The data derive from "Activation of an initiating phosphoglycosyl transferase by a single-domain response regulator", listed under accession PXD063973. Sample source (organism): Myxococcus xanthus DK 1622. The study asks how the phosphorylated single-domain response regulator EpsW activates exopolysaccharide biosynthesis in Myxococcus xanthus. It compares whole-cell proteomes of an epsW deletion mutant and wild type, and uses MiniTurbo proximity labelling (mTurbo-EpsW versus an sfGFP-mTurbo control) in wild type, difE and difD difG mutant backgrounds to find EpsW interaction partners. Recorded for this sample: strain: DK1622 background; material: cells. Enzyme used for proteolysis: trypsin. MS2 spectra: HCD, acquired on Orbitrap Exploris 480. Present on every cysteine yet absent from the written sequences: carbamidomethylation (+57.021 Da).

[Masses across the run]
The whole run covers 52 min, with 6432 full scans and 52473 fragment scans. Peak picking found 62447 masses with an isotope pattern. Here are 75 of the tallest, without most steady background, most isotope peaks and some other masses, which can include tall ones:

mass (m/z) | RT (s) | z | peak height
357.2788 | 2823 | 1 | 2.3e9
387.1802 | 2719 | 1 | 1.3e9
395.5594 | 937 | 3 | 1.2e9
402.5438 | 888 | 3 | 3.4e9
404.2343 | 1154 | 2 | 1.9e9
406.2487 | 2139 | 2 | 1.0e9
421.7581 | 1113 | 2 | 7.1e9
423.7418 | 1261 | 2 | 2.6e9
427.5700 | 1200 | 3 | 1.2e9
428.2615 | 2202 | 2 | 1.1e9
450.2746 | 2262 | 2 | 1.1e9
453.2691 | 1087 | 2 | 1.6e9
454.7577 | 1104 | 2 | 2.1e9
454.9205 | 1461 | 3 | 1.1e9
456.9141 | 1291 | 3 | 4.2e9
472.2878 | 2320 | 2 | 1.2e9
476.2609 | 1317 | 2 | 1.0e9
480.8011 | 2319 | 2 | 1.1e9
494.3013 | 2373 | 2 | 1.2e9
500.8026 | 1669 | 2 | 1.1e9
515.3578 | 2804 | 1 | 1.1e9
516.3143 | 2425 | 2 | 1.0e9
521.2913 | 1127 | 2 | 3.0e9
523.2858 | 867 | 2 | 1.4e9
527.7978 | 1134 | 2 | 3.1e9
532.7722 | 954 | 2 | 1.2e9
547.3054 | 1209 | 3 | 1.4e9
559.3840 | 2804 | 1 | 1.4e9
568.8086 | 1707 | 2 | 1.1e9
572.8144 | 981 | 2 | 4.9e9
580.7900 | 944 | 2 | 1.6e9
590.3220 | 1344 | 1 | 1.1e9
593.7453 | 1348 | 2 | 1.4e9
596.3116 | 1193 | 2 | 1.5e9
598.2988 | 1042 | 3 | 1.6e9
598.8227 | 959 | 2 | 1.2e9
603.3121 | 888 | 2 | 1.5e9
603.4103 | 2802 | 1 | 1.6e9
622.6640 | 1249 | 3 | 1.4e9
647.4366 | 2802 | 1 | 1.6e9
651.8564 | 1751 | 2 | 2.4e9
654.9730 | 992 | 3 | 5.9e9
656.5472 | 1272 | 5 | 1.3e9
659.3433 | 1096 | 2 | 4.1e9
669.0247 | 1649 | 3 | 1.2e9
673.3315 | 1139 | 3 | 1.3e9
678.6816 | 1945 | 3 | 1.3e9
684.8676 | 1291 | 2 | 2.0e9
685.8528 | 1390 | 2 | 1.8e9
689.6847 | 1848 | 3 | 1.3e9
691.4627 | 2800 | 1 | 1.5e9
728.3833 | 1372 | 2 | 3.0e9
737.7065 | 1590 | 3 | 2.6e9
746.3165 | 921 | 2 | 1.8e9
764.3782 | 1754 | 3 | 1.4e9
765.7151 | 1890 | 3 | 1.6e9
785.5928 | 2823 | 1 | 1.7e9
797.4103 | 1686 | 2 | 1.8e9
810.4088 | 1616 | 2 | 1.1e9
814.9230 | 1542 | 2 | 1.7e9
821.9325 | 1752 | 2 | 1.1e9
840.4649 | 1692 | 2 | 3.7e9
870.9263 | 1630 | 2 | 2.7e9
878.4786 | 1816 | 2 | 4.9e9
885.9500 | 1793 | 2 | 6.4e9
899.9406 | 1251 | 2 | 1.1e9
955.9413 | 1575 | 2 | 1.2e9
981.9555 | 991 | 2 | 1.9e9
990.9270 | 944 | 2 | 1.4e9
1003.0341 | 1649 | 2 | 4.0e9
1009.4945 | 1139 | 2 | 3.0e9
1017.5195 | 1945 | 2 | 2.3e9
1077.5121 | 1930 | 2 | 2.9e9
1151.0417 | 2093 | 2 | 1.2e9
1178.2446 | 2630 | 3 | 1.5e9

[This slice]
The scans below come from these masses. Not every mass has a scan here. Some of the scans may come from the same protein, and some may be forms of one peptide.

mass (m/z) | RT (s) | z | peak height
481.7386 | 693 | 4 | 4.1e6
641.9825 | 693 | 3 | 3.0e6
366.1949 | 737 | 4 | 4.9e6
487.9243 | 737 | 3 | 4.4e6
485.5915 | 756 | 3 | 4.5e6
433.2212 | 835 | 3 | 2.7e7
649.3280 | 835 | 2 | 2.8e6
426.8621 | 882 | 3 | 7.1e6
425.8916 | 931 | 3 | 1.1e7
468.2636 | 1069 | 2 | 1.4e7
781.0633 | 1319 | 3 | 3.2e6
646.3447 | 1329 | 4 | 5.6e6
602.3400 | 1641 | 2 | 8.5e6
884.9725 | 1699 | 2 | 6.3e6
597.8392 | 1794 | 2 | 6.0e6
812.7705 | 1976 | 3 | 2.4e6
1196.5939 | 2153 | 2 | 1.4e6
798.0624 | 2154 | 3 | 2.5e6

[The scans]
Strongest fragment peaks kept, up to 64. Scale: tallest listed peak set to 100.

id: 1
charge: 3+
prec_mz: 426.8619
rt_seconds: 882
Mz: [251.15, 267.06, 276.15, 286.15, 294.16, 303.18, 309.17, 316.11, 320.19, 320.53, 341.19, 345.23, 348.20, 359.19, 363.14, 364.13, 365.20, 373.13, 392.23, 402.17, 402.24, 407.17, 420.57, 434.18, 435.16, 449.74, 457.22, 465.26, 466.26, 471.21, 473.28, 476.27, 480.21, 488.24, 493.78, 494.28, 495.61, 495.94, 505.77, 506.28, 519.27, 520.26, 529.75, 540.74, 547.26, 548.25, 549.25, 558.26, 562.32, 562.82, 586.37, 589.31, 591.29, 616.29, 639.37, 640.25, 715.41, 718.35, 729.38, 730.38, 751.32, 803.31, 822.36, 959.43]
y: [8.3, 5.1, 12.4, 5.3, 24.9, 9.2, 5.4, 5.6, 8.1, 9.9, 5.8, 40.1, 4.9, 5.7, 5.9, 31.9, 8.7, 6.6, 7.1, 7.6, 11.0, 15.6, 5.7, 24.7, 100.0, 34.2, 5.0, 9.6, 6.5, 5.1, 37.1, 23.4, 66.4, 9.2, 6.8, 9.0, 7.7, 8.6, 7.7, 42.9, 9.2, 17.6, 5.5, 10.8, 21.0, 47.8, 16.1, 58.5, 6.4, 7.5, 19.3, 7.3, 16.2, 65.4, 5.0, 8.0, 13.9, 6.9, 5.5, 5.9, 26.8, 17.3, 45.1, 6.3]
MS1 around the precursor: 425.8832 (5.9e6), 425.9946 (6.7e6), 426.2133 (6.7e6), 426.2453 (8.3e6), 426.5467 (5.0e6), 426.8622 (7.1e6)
Top candidate: YGVHACDMVAR, probability 99%
Protein: ATP-dependent 6-phosphofructokinase (pfkA, Q1CYM6)
Peak identities: int. GVH (294.16); y3 (345.23); int. GVHA (365.20); b7^2 (402.17); b4 (457.22); y8-H2O^2 (471.21); y4 (476.27); y8^2 (480.21); y9^2 (529.75); y10-H2O^2 (549.25); y10^2 (558.26); y5 (591.29); y6 (751.32); b7 (803.31); y7 (822.36); y8 (959.43)
Likely interfering peptide: AKQHLIGTHEIGLQR [z=4] - y2 (303.18); b4 (465.26); y4 (473.28); y5 (586.37); y6 (715.41)

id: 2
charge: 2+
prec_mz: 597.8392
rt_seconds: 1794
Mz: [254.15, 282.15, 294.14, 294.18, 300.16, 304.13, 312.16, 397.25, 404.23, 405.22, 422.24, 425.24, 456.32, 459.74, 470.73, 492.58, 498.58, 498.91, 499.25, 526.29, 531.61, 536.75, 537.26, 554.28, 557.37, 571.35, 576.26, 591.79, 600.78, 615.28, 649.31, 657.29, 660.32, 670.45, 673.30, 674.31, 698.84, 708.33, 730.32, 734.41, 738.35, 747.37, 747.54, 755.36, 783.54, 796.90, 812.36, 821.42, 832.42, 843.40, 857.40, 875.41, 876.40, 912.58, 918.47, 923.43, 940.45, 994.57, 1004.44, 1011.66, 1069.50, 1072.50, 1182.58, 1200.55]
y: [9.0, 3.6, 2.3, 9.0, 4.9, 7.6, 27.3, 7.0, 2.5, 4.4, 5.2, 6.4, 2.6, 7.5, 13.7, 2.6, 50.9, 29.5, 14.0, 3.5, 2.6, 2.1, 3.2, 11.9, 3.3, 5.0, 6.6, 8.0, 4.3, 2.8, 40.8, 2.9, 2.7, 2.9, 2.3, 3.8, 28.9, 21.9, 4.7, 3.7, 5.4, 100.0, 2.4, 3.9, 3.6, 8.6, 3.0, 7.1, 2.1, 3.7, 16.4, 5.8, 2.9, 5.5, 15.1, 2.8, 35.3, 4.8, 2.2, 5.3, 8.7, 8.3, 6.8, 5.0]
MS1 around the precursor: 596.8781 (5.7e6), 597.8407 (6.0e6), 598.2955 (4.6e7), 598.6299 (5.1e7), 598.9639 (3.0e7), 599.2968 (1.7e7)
Top candidate: TVFLYPVEVK, probability 90%
Protein: FrgA protein (frgA, Q1DD83)
Peak identities: y5 (571.35); y6 (734.41); y8 (994.57)

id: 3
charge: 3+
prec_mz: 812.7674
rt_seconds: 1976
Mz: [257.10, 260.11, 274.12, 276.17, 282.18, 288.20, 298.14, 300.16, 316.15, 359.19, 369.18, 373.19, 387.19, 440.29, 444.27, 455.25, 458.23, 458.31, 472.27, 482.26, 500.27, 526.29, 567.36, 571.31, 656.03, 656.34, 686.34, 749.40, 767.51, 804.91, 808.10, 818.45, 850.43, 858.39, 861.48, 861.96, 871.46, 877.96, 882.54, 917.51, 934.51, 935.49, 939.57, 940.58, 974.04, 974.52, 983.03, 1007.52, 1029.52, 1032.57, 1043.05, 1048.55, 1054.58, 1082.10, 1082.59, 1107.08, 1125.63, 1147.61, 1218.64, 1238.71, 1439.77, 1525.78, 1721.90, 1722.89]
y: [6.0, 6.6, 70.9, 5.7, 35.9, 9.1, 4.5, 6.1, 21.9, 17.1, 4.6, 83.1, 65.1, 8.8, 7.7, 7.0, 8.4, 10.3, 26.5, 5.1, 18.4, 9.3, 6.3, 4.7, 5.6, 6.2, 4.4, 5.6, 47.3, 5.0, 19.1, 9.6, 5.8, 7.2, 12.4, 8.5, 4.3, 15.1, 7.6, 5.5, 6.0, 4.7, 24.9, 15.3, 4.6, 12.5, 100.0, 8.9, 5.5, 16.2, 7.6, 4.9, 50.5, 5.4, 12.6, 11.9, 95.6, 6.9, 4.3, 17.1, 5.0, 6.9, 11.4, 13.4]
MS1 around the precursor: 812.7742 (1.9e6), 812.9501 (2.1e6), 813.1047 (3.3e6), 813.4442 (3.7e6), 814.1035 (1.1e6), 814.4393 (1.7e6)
Top candidate: LCVVPLSLDGNTLHVASGYPVPK, probability 90%
Protein: FrgA protein (frgA, Q1DD83)
Peak identities: b2 (274.12); b3 (373.19); y4 (440.29); int. PLSLD (526.29); y8 (818.45); y17^2 (877.96); y9 (917.51); y18^2 (934.51); y19-H2O^2 (974.04); y19-NH3^2 (974.52); y19^2 (983.03); y20^2 (1032.57); y10 (1054.58); y21^2 (1082.10); y14 (1439.77)
Likely interfering peptide: LSDAIADGDPIVAVIR [z=2] - y2 (288.20); b3 (316.15); b4 (387.19); y4 (458.31); b5 (500.27); b6 (571.31); b7 (686.34); y7 (767.51); b9 (858.39); y8 (882.54); y9 (939.57); y11 (1125.63); y12 (1238.71)

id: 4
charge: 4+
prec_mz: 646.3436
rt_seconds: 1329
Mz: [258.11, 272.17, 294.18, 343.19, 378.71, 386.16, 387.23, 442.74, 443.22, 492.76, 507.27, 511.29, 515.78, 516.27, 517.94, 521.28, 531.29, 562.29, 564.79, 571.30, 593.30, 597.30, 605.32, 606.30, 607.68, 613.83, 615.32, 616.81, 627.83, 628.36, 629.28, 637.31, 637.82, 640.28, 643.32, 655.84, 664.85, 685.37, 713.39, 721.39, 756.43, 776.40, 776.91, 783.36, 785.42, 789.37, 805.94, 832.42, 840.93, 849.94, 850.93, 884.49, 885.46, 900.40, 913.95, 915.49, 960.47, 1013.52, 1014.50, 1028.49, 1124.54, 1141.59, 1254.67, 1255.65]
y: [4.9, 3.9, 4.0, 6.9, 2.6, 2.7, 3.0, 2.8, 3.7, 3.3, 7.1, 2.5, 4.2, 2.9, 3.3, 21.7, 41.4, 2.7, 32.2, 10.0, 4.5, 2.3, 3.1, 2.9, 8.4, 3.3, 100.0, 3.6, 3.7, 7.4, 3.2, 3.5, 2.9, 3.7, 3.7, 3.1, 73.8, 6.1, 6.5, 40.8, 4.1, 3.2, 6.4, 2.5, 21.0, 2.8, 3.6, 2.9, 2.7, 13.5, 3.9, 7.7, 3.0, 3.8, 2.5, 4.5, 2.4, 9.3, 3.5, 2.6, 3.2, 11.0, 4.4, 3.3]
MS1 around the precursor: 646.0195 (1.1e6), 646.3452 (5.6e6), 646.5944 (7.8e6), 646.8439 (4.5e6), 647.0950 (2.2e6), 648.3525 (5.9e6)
Top candidate: IKLSADQQEQLVTSGALDEAGRPR, probability 99%
Protein: ATP-dependent 6-phosphofructokinase (pfkA, Q1CYM6)
Peak identities: int. QE (258.11); y2 (272.17); y6^2 (343.19); b7^2 (378.71); int. QQE (386.16); b8^2 (442.74); y9^2 (492.76); b9^2 (507.27); y10^2 (521.28); b10-H2O^2 (562.29); y11^2 (564.79); b10^2 (571.30); y12-H2O^2 (606.30); y12^2 (615.32); b6 (628.36); y13-H2O^2 (655.84); y13^2 (664.85); y6 (685.37); y14^2 (721.39); b7 (756.43); y15-H2O^2 (776.40); y15-NH3^2 (776.91); y15^2 (785.42); y16-H2O^2 (840.93); y16^2 (849.94); b8 (884.49); b9 (1013.52); b10-NH3 (1124.54); b10 (1141.59); b11 (1254.67)

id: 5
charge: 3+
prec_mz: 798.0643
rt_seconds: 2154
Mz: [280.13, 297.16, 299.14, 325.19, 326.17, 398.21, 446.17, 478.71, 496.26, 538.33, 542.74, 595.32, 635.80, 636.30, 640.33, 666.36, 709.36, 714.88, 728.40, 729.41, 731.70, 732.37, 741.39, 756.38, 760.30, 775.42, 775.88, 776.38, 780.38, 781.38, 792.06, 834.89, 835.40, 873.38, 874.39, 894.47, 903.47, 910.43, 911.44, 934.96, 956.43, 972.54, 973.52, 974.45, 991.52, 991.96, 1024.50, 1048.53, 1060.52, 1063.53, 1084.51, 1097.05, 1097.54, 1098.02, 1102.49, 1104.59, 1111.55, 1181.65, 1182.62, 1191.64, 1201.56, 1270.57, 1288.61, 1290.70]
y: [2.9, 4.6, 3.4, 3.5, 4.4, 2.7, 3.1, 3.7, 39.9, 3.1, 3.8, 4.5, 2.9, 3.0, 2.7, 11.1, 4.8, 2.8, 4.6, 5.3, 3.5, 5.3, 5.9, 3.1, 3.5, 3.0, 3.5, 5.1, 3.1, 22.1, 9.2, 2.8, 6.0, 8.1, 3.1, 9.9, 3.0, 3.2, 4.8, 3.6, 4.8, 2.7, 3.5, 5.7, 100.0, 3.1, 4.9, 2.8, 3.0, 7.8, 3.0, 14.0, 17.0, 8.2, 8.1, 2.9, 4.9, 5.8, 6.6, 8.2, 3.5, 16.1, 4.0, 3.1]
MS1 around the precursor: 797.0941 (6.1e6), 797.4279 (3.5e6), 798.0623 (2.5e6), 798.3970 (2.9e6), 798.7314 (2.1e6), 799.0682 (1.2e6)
Top candidate: GEGMAGEQLTQVSIPLDASSVFR, probability 99%
Protein: FrgA protein (frgA, Q1DD83)
Peak identities: int. PLD (326.17); b5 (446.17); y9^2 (496.26); y5 (595.32); y6 (666.36); b8 (760.30); y7 (781.38); precursor-H2O^3 (792.06); b9 (873.38); y8 (894.47); b10-H2O (956.43); y9-H2O (973.52); y9 (991.52); b11 (1102.49); y10 (1104.59); y11 (1191.64); b12 (1201.56); b13-H2O (1270.57); y12 (1290.70)

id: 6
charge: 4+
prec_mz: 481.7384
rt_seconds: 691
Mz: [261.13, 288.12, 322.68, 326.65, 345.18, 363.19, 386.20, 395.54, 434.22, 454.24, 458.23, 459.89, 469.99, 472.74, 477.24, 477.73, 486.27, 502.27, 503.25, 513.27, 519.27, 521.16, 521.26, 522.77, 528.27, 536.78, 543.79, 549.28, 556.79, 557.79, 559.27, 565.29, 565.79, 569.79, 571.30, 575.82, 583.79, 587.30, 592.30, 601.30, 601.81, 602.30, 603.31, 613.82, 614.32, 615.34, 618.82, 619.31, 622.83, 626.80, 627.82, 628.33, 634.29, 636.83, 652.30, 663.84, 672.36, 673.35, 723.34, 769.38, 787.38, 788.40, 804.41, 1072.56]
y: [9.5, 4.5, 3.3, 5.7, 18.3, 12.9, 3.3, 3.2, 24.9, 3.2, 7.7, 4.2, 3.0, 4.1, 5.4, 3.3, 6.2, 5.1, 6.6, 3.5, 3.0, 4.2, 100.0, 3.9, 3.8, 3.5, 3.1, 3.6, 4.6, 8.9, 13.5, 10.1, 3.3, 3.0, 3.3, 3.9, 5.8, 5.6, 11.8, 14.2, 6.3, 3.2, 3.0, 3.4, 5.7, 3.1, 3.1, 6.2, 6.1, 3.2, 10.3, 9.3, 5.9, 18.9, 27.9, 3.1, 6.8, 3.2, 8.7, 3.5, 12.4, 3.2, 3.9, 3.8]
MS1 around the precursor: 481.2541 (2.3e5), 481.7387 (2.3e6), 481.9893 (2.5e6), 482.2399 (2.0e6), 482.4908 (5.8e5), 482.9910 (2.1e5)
Top candidate: AEKETLDKQASAMSAESK, probability 99%
Protein: Outer membrane protein, OmpH family (MXAN_4727, Q1D384)
Peak identities: y5^2 (261.13); int. SAE (288.12); y6^2 (326.65); y3-H2O (345.18); y3 (363.19); y4 (434.22); b4 (458.23); precursor-H2O^4 (477.24); y5-H2O (503.25); b9-H2O^2 (513.27); y5 (521.26); b10-NH3^2 (549.28); b10^2 (557.79); b5 (559.27); b11-H2O^2 (592.30); b11^2 (601.30); y12^2 (626.80); b12-H2O^2 (627.82); y6-H2O (634.29); b12^2 (636.83); y6 (652.30); b6 (672.36); y7 (723.34); b7-H2O (769.38); b7 (787.38)

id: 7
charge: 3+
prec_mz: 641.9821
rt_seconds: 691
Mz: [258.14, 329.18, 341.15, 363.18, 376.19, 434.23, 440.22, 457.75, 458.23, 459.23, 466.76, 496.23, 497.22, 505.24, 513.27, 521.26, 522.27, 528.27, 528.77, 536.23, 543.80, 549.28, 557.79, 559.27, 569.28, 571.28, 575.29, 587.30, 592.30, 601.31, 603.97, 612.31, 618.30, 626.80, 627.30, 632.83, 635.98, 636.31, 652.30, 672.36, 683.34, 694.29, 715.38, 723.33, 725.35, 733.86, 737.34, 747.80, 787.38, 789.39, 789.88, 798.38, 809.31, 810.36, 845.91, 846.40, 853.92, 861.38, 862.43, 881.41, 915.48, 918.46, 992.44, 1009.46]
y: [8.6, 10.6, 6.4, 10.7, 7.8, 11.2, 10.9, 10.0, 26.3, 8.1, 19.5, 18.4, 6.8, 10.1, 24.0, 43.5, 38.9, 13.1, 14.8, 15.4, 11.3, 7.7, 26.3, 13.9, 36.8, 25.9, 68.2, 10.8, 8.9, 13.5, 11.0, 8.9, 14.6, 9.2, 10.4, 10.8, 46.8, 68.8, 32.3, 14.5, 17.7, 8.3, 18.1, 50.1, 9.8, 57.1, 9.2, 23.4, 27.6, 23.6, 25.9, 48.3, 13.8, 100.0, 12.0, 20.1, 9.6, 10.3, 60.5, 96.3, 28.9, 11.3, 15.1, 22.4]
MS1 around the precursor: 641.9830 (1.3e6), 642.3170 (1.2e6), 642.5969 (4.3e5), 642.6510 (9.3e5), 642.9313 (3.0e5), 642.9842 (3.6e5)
The same neutral mass as scan 6, at another charge and at about the same time. The peaks in common include that scan's b10^2, b11^2, y3, y4, y5, y6, y7 and y12^2.
Top candidate: AEKETLDKQASAMSAESK, probability 99%
Protein: Outer membrane protein, OmpH family (MXAN_4727, Q1D384)
Peak identities: int. EK (258.14); b3 (329.18); y3 (363.18); y4 (434.23); b4-H2O (440.22); b4 (458.23); y10-H2O^2 (496.23); y10^2 (505.24); b9-H2O^2 (513.27); y5 (521.26); b9^2 (522.27); b10-NH3^2 (549.28); b10^2 (557.79); b5 (559.27); y11^2 (569.28); y16^3 (575.29); b11-H2O^2 (592.30); b11^2 (601.31); y17^3 (618.30); y12^2 (626.80); y12^2+i (627.30); precursor-H2O^3 (635.98); precursor-NH3^3 (636.31); y6 (652.30); b6 (672.36); y13^2 (683.34); y7 (723.33); y14-NH3^2 (725.35); y14^2 (733.86); b14-NH3^2 (737.34); b7 (787.38); y15-NH3^2 (789.88); y15^2 (798.38); y8 (810.36); b16^2 (845.91); y16-NH3^2 (853.92); y16^2 (862.43); y9 (881.41); b8 (915.48); y10-NH3 (992.44); y10 (1009.46)

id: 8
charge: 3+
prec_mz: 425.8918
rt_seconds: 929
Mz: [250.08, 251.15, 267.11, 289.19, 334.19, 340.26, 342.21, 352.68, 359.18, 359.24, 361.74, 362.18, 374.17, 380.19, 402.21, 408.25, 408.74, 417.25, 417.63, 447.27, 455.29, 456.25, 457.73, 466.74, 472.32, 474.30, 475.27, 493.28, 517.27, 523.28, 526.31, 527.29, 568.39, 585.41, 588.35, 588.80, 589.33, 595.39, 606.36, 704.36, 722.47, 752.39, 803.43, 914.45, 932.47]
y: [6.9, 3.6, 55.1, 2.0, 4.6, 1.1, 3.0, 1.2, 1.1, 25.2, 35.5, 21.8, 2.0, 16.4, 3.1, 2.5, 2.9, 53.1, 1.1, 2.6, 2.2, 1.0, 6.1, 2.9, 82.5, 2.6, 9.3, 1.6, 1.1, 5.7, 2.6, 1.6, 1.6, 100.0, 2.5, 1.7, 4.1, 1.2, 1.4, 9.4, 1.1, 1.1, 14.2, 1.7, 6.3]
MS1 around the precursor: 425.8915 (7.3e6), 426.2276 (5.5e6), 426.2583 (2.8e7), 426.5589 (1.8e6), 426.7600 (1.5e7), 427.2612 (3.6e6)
Top candidate: VMLEVDDGKAAK, probability 90%
Protein: Outer membrane protein, OmpH family (MXAN_4727, Q1D384)
Peak identities: y3 (289.19); y7^2 (352.68); y8^2 (402.21); y9-H2O^2 (457.73); y9^2 (466.74); y5 (474.30); y10^2 (523.28); y11^2 (588.80); y6 (589.33); y7 (704.36); y8 (803.43); y9-H2O (914.45); y9 (932.47)
Likely interfering peptide: EHILLAR [z=2] - b2 (267.11); y3 (359.24); b3 (380.19); y4 (472.32); b4 (493.28); y5 (585.41); b5 (606.36)

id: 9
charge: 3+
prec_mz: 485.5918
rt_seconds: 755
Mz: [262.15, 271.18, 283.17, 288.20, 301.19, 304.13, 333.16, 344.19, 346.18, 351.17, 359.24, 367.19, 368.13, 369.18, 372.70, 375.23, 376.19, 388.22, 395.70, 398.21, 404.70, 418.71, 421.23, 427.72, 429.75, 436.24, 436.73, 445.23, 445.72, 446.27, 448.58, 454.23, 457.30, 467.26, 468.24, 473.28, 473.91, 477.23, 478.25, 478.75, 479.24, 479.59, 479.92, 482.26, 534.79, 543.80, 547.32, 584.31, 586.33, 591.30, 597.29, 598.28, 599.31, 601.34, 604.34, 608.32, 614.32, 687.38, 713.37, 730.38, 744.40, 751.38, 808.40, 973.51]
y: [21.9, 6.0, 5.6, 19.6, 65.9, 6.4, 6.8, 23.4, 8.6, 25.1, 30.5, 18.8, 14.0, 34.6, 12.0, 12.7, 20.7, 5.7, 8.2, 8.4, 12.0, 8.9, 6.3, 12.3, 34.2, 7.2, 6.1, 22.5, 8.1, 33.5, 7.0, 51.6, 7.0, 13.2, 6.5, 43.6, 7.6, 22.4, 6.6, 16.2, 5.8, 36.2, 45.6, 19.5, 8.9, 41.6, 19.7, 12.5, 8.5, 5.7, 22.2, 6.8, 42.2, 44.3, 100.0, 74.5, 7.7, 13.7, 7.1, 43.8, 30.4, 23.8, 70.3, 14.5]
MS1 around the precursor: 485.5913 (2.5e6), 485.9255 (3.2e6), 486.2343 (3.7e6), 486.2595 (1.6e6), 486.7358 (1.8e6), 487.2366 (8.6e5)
Top candidate: [Gln->pyro-Glu]-QKEIDKEQNALR, probability 99%
Protein: Outer membrane protein, OmpH family (MXAN_4727, Q1D384)
Peak identities: y2-NH3 (271.18); y2 (288.20); b3-H2O (351.17); y3 (359.24); b3 (369.18); b7-H2O^2 (418.71); y7-NH3^2 (421.23); b7^2 (427.72); y7^2 (429.75); y11^3 (448.58); y4 (473.28); y8-H2O^2 (478.25); precursor-H2O^3 (479.59); precursor-NH3^3 (479.92); b4 (482.26); y9-H2O^2 (534.79); y9^2 (543.80); b5 (597.29); y10-H2O^2 (599.31); y5 (601.34); y10^2 (608.32); y6-NH3 (713.37); y6 (730.38); y8 (973.51)
Likely interfering peptide: YGM[Oxidation]GTAISR [z=2] - y2 (262.15); b3 (368.13); y3 (375.23); y4 (446.27); y5 (547.32); y6 (604.34); y7 (751.38); y8 (808.40)

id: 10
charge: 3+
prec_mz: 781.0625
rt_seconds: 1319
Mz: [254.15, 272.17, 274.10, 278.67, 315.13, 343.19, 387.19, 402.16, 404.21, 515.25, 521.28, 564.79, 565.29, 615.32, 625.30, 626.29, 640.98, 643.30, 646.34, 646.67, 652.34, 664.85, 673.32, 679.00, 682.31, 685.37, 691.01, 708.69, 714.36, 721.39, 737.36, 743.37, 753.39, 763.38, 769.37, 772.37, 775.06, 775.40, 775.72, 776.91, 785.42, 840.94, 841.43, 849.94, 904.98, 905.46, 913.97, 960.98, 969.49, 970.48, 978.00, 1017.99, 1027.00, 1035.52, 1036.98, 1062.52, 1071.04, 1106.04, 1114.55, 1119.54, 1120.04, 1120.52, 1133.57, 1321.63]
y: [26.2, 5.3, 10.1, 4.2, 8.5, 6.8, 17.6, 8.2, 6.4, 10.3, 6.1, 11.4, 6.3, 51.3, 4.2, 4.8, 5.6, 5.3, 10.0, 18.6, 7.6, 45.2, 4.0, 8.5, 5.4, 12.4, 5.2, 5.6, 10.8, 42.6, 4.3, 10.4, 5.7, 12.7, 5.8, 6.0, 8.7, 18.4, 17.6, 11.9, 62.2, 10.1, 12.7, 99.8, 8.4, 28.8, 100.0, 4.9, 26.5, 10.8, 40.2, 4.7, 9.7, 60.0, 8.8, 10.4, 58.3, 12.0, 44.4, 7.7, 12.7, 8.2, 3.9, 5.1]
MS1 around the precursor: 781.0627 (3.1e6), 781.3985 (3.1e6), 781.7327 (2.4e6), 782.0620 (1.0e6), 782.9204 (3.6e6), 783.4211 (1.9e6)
Against scan 4, the neutral mass is about 241.18 Da lighter. The peaks in common include that scan's y6^2, y10^2, y11^2, y12^2, y13^2, y14^2, y15^2 and y16^2. Moved by the same mass: that scan's b6 to 387.19 (b4 here), b7 to 515.25 (b5 here), b8 to 643.30 (b6 here).
Top candidate: LSADQQEQLVTSGALDEAGRPR, probability 99%
Protein: ATP-dependent 6-phosphofructokinase (pfkA, Q1CYM6)
Peak identities: b3-H2O (254.15); y2 (272.17); int. SAD (274.10); y5^2 (278.67); int. ADQ (315.13); y6^2 (343.19); b4 (387.19); int. SADQ (402.16); b5 (515.25); y10^2 (521.28); y11^2 (564.79); y12^2 (615.32); b6-H2O (625.30); b6-NH3 (626.29); b6 (643.30); y13^2 (664.85); y6 (685.37); y20^3 (714.36); y14^2 (721.39); y21^3 (743.37); precursor-H2O^3 (775.06); precursor-NH3^3 (775.40); y15-NH3^2 (776.91); y15^2 (785.42); y16-H2O^2 (840.94); y16-NH3^2 (841.43); y16^2 (849.94); y17-H2O^2 (904.98); y17-NH3^2 (905.46); y17^2 (913.97); y18-NH3^2 (969.49); y18^2 (978.00); b20-NH3^2 (1027.00); b20^2 (1035.52); y20-NH3^2 (1062.52); y20^2 (1071.04); y21-NH3^2 (1106.04); y21^2 (1114.55)

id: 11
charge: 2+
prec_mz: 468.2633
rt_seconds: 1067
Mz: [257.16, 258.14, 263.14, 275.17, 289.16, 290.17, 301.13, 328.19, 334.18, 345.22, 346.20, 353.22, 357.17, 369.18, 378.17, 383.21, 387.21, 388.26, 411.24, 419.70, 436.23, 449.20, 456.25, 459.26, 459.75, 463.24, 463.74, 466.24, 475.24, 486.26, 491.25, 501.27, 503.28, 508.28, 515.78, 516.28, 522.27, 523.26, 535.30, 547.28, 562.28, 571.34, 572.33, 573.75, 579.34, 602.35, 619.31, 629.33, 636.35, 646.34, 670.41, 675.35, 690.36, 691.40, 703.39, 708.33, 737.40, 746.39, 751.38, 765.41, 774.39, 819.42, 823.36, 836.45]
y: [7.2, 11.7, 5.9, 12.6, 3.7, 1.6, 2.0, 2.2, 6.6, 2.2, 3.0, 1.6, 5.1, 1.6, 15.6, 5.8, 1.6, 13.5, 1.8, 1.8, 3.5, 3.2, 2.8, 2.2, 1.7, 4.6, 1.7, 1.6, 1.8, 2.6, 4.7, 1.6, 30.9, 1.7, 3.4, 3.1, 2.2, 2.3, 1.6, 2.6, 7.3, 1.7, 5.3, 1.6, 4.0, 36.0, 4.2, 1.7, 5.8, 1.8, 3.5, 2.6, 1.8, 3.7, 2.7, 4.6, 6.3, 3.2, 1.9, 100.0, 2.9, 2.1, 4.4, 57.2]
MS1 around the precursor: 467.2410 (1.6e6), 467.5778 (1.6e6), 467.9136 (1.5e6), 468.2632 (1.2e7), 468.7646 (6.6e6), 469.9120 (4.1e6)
Top candidate: VAYVDLQK, probability 99%
Protein: Outer membrane protein, OmpH family (MXAN_4727, Q1D384)
Peak identities: y2-H2O (257.16); y2-NH3 (258.14); int. YV (263.14); y2 (275.17); int. VDL (328.19); b3 (334.18); int. DLQ (357.17); int. YVD (378.17); y6^2 (383.21); y3 (388.26); int. AYVD (449.20); int. VDLQ (456.25); precursor-H2O^2 (459.26); precursor-NH3^2 (459.75); y4-NH3 (486.26); int. YVDL (491.25); y4 (503.28); y5 (602.35); y6 (765.41); y7-NH3 (819.42); y7 (836.45)

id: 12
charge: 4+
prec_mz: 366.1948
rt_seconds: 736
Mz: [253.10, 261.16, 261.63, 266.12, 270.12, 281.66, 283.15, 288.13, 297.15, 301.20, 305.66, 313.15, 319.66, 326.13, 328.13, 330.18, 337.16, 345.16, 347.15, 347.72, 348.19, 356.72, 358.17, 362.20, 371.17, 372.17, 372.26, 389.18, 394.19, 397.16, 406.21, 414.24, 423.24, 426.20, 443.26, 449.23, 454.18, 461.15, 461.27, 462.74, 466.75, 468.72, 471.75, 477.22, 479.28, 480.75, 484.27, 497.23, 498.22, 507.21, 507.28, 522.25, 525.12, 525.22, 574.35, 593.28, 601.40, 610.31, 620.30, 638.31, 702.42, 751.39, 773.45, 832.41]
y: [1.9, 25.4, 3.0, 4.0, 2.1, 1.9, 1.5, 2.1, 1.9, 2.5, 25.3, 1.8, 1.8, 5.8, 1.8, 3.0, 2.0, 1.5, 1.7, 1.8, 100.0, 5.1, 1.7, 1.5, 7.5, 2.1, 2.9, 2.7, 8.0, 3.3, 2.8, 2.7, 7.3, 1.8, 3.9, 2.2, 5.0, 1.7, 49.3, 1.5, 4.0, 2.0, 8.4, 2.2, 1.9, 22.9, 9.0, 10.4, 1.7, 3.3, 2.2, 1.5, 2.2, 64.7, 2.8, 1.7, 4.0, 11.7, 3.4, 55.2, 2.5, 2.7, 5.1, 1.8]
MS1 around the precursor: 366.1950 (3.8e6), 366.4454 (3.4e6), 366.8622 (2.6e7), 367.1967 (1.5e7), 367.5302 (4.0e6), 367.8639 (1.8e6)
Top candidate: WTTIDDETKKPK, probability 90%
Protein: DUF2147 domain-containing protein (MXAN_2208, Q1DA93)
Peak identities: b2-H2O (270.12); b2 (288.13); y5^2 (301.20); y6-H2O^2 (356.72); b3-H2O (371.17); y3 (372.26); b3 (389.18); y7-H2O^2 (414.24); y7^2 (423.24); y8-H2O^2 (471.75); y8^2 (480.75); y5 (601.40)
Likely interfering peptide: MGHAGAIISGGK [z=3] - y3 (261.16); b3 (326.13); y4 (348.19); b4 (397.16); b5 (454.18); y5 (461.27); b6 (525.22); y6 (574.35); b7 (638.31); y8 (702.42); b8 (751.39); y9 (773.45)

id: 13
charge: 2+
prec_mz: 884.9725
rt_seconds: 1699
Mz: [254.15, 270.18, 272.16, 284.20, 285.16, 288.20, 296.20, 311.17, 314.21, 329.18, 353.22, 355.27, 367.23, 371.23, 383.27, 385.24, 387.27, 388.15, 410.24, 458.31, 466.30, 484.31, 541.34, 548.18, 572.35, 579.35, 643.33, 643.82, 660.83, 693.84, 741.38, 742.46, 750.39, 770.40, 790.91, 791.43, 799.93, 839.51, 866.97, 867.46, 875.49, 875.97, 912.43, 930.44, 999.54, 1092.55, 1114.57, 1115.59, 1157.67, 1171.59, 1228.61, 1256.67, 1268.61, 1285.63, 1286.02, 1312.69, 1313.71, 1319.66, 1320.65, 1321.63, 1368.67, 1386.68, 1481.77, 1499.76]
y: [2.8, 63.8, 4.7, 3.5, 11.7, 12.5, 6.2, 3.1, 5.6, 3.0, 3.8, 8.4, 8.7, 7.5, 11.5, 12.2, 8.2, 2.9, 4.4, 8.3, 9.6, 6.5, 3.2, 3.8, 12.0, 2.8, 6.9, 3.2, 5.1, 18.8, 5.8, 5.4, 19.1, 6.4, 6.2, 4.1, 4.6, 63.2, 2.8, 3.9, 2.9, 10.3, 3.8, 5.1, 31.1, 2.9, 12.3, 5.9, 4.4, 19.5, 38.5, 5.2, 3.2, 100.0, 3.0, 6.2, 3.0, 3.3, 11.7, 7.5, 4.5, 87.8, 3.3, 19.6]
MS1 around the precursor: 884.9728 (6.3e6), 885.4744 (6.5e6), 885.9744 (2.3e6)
Top candidate: VAVLTGGGDCPGLNAVIR, probability 99%
Protein: ATP-dependent 6-phosphofructokinase (pfkA, Q1CYM6)
Peak identities: int. LTG-H2O (254.15); b3 (270.18); int. LTG (272.16); int. AVL (284.20); int. GLN (285.16); y2 (288.20); int. VLT-H2O (296.20); int. VLT (314.21); int. LTGG (329.18); a4 (355.27); int. VLTG (371.23); b4 (383.27); int. AVLT (385.24); y3 (387.27); y4 (458.31); b5-H2O (466.30); b5 (484.31); b6 (541.34); y5 (572.35); y13^2 (643.33); y14^2 (693.84); y15-H2O^2 (741.38); y7 (742.46); y15^2 (750.39); b9 (770.40); y16-H2O^2 (790.91); y16^2 (799.93); y8 (839.51); precursor-H2O^2 (875.97); b10-H2O (912.43); b10 (930.44); y9 (999.54); y10 (1114.57); y11 (1171.59); y12 (1228.61); y13-NH3 (1268.61); y13 (1285.63); y14-H2O (1368.67); y14 (1386.68); y15 (1499.76)

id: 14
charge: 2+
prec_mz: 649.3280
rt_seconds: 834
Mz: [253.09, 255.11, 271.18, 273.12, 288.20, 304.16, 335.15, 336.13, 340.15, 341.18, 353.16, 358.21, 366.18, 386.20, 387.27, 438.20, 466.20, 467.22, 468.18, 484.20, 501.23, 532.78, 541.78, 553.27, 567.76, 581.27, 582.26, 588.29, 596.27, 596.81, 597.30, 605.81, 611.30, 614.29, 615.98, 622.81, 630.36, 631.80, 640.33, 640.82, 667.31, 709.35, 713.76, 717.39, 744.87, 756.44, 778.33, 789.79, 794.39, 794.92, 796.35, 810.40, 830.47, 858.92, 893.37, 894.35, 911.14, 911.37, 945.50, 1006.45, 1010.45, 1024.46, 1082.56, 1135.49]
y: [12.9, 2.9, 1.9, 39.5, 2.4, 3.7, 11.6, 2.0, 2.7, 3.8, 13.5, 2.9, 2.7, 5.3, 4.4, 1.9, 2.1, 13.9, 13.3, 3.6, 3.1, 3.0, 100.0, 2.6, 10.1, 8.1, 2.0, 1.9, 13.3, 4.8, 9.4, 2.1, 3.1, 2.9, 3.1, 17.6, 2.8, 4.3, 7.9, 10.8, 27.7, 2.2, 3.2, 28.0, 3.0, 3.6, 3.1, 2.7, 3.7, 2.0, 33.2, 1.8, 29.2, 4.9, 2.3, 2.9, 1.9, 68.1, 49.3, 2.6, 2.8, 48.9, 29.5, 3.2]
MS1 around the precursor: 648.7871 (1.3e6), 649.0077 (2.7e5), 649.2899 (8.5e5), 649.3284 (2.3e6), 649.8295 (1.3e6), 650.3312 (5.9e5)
Top candidate: SQHDISNEVIR, probability 99%
Protein: Outer membrane protein, OmpH family (MXAN_4727, Q1D384)
Peak identities: int. HD (253.09); y2-NH3 (271.18); y2 (288.20); b3-H2O (335.15); b3-NH3 (336.13); b3 (353.16); int. HDI (366.18); y3 (387.27); b4 (468.18); y9-H2O^2 (532.78); y9^2 (541.78); b10-H2O^2 (553.27); b5 (581.27); y10-H2O^2 (596.81); y10-NH3^2 (597.30); y10^2 (605.81); y5 (630.36); precursor-H2O^2 (640.33); precursor-NH3^2 (640.82); y6 (717.39); y7 (830.47); b8-H2O (893.37); b8-NH3 (894.35); b8 (911.37); y8 (945.50); b9 (1010.45); y9 (1082.56)
Likely interfering peptide: SGQLDEAEYER [z=2] - b3 (273.12); y2 (304.16); b4 (386.20); y3 (467.22); b5 (501.23); y4 (596.27); y5 (667.31); y6 (796.35); y8 (1024.46)

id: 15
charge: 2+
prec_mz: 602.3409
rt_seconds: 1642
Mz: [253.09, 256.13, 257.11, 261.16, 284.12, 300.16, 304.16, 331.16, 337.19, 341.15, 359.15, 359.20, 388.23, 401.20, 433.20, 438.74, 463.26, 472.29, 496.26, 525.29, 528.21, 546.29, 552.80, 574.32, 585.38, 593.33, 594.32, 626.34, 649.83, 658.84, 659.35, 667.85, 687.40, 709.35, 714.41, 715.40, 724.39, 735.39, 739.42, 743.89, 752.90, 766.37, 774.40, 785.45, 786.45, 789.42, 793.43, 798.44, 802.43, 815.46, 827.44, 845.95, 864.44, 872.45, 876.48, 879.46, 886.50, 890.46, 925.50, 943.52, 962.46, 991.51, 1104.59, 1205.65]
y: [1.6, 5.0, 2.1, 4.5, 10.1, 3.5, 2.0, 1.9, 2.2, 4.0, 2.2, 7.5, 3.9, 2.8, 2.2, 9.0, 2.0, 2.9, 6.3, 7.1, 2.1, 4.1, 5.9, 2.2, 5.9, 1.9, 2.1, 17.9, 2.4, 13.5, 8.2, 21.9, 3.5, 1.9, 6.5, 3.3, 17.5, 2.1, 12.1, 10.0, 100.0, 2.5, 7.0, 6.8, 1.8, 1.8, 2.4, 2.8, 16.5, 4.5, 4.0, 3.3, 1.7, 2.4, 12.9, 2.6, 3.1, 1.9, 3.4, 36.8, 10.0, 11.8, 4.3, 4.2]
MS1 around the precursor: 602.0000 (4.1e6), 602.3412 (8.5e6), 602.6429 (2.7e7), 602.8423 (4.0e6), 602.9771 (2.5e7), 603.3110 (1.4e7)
Top candidate: FIGTAELLPSR, probability 99%
Protein: ABC-three component systems C-terminal domain-containing protein (MXAN_1904, Q1DB24)
Peak identities: b2 (261.16); y3 (359.20); y9-H2O^2 (463.26); y4 (472.29); y5 (585.38); precursor-H2O^2 (593.33); y6 (714.41); y7 (785.45); y8 (886.50); y9-H2O (925.50); y9 (943.52)
Likely interfering peptide: ELGMDLIEER [z=2] - b3 (300.16); y2 (304.16); y3 (433.20); y4 (546.29); y6 (774.40); y8 (962.46)

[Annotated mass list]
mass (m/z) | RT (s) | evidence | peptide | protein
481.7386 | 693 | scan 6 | AEKETLDKQASAMSAESK | Outer membrane protein, OmpH family (Q1D384)
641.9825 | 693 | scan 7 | AEKETLDKQASAMSAESK | Outer membrane protein, OmpH family (Q1D384)
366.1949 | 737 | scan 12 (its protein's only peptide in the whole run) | WTTIDDETKKPK | DUF2147 domain-containing protein (Q1DA93) (rests on one peptide)
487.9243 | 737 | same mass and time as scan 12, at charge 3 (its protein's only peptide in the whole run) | WTTIDDETKKPK | DUF2147 domain-containing protein (Q1DA93) (rests on one peptide)
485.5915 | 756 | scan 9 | [Gln->pyro-Glu]-QKEIDKEQNALR | Outer membrane protein, OmpH family (Q1D384)
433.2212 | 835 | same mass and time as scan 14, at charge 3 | SQHDISNEVIR | Outer membrane protein, OmpH family (Q1D384)
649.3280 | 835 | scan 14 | SQHDISNEVIR | Outer membrane protein, OmpH family (Q1D384)
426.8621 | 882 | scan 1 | YGVHACDMVAR | pfkA
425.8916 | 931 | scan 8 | VMLEVDDGKAAK | Outer membrane protein, OmpH family (Q1D384)
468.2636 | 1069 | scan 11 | VAYVDLQK | Outer membrane protein, OmpH family (Q1D384)
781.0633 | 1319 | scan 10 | LSADQQEQLVTSGALDEAGRPR | pfkA
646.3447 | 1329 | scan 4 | IKLSADQQEQLVTSGALDEAGRPR | pfkA
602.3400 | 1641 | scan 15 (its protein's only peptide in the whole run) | FIGTAELLPSR | ABC-three component systems C-terminal domain-containing protein (Q1DB24) (rests on one peptide)
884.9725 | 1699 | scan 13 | VAVLTGGGDCPGLNAVIR | pfkA
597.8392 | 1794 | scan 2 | TVFLYPVEVK | frgA
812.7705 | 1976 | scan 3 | LCVVPLSLDGNTLHVASGYPVPK | frgA
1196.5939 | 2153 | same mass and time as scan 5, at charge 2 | GEGMAGEQLTQVSIPLDASSVFR | frgA
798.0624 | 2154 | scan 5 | GEGMAGEQLTQVSIPLDASSVFR | frgA

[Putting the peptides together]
- Scans 1, 4, 10 and 13: 4 peptides of ATP-dependent 6-phosphofructokinase (pfkA, Q1CYM6). These scans cover residues 3-20, 225-248 and 293-303 of its 345 residues.
- Scans 2, 3 and 5: 3 peptides of FrgA protein (frgA, Q1DD83). These scans cover residues 85-107, 481-503 and 536-545 of its 942 residues.
- Scans 6, 7, 8, 9, 11 and 14: 5 peptides of Outer membrane protein, OmpH family (MXAN_4727, Q1D384). These scans cover residues 32-51, 62-91 and 160-170 of its 187 residues.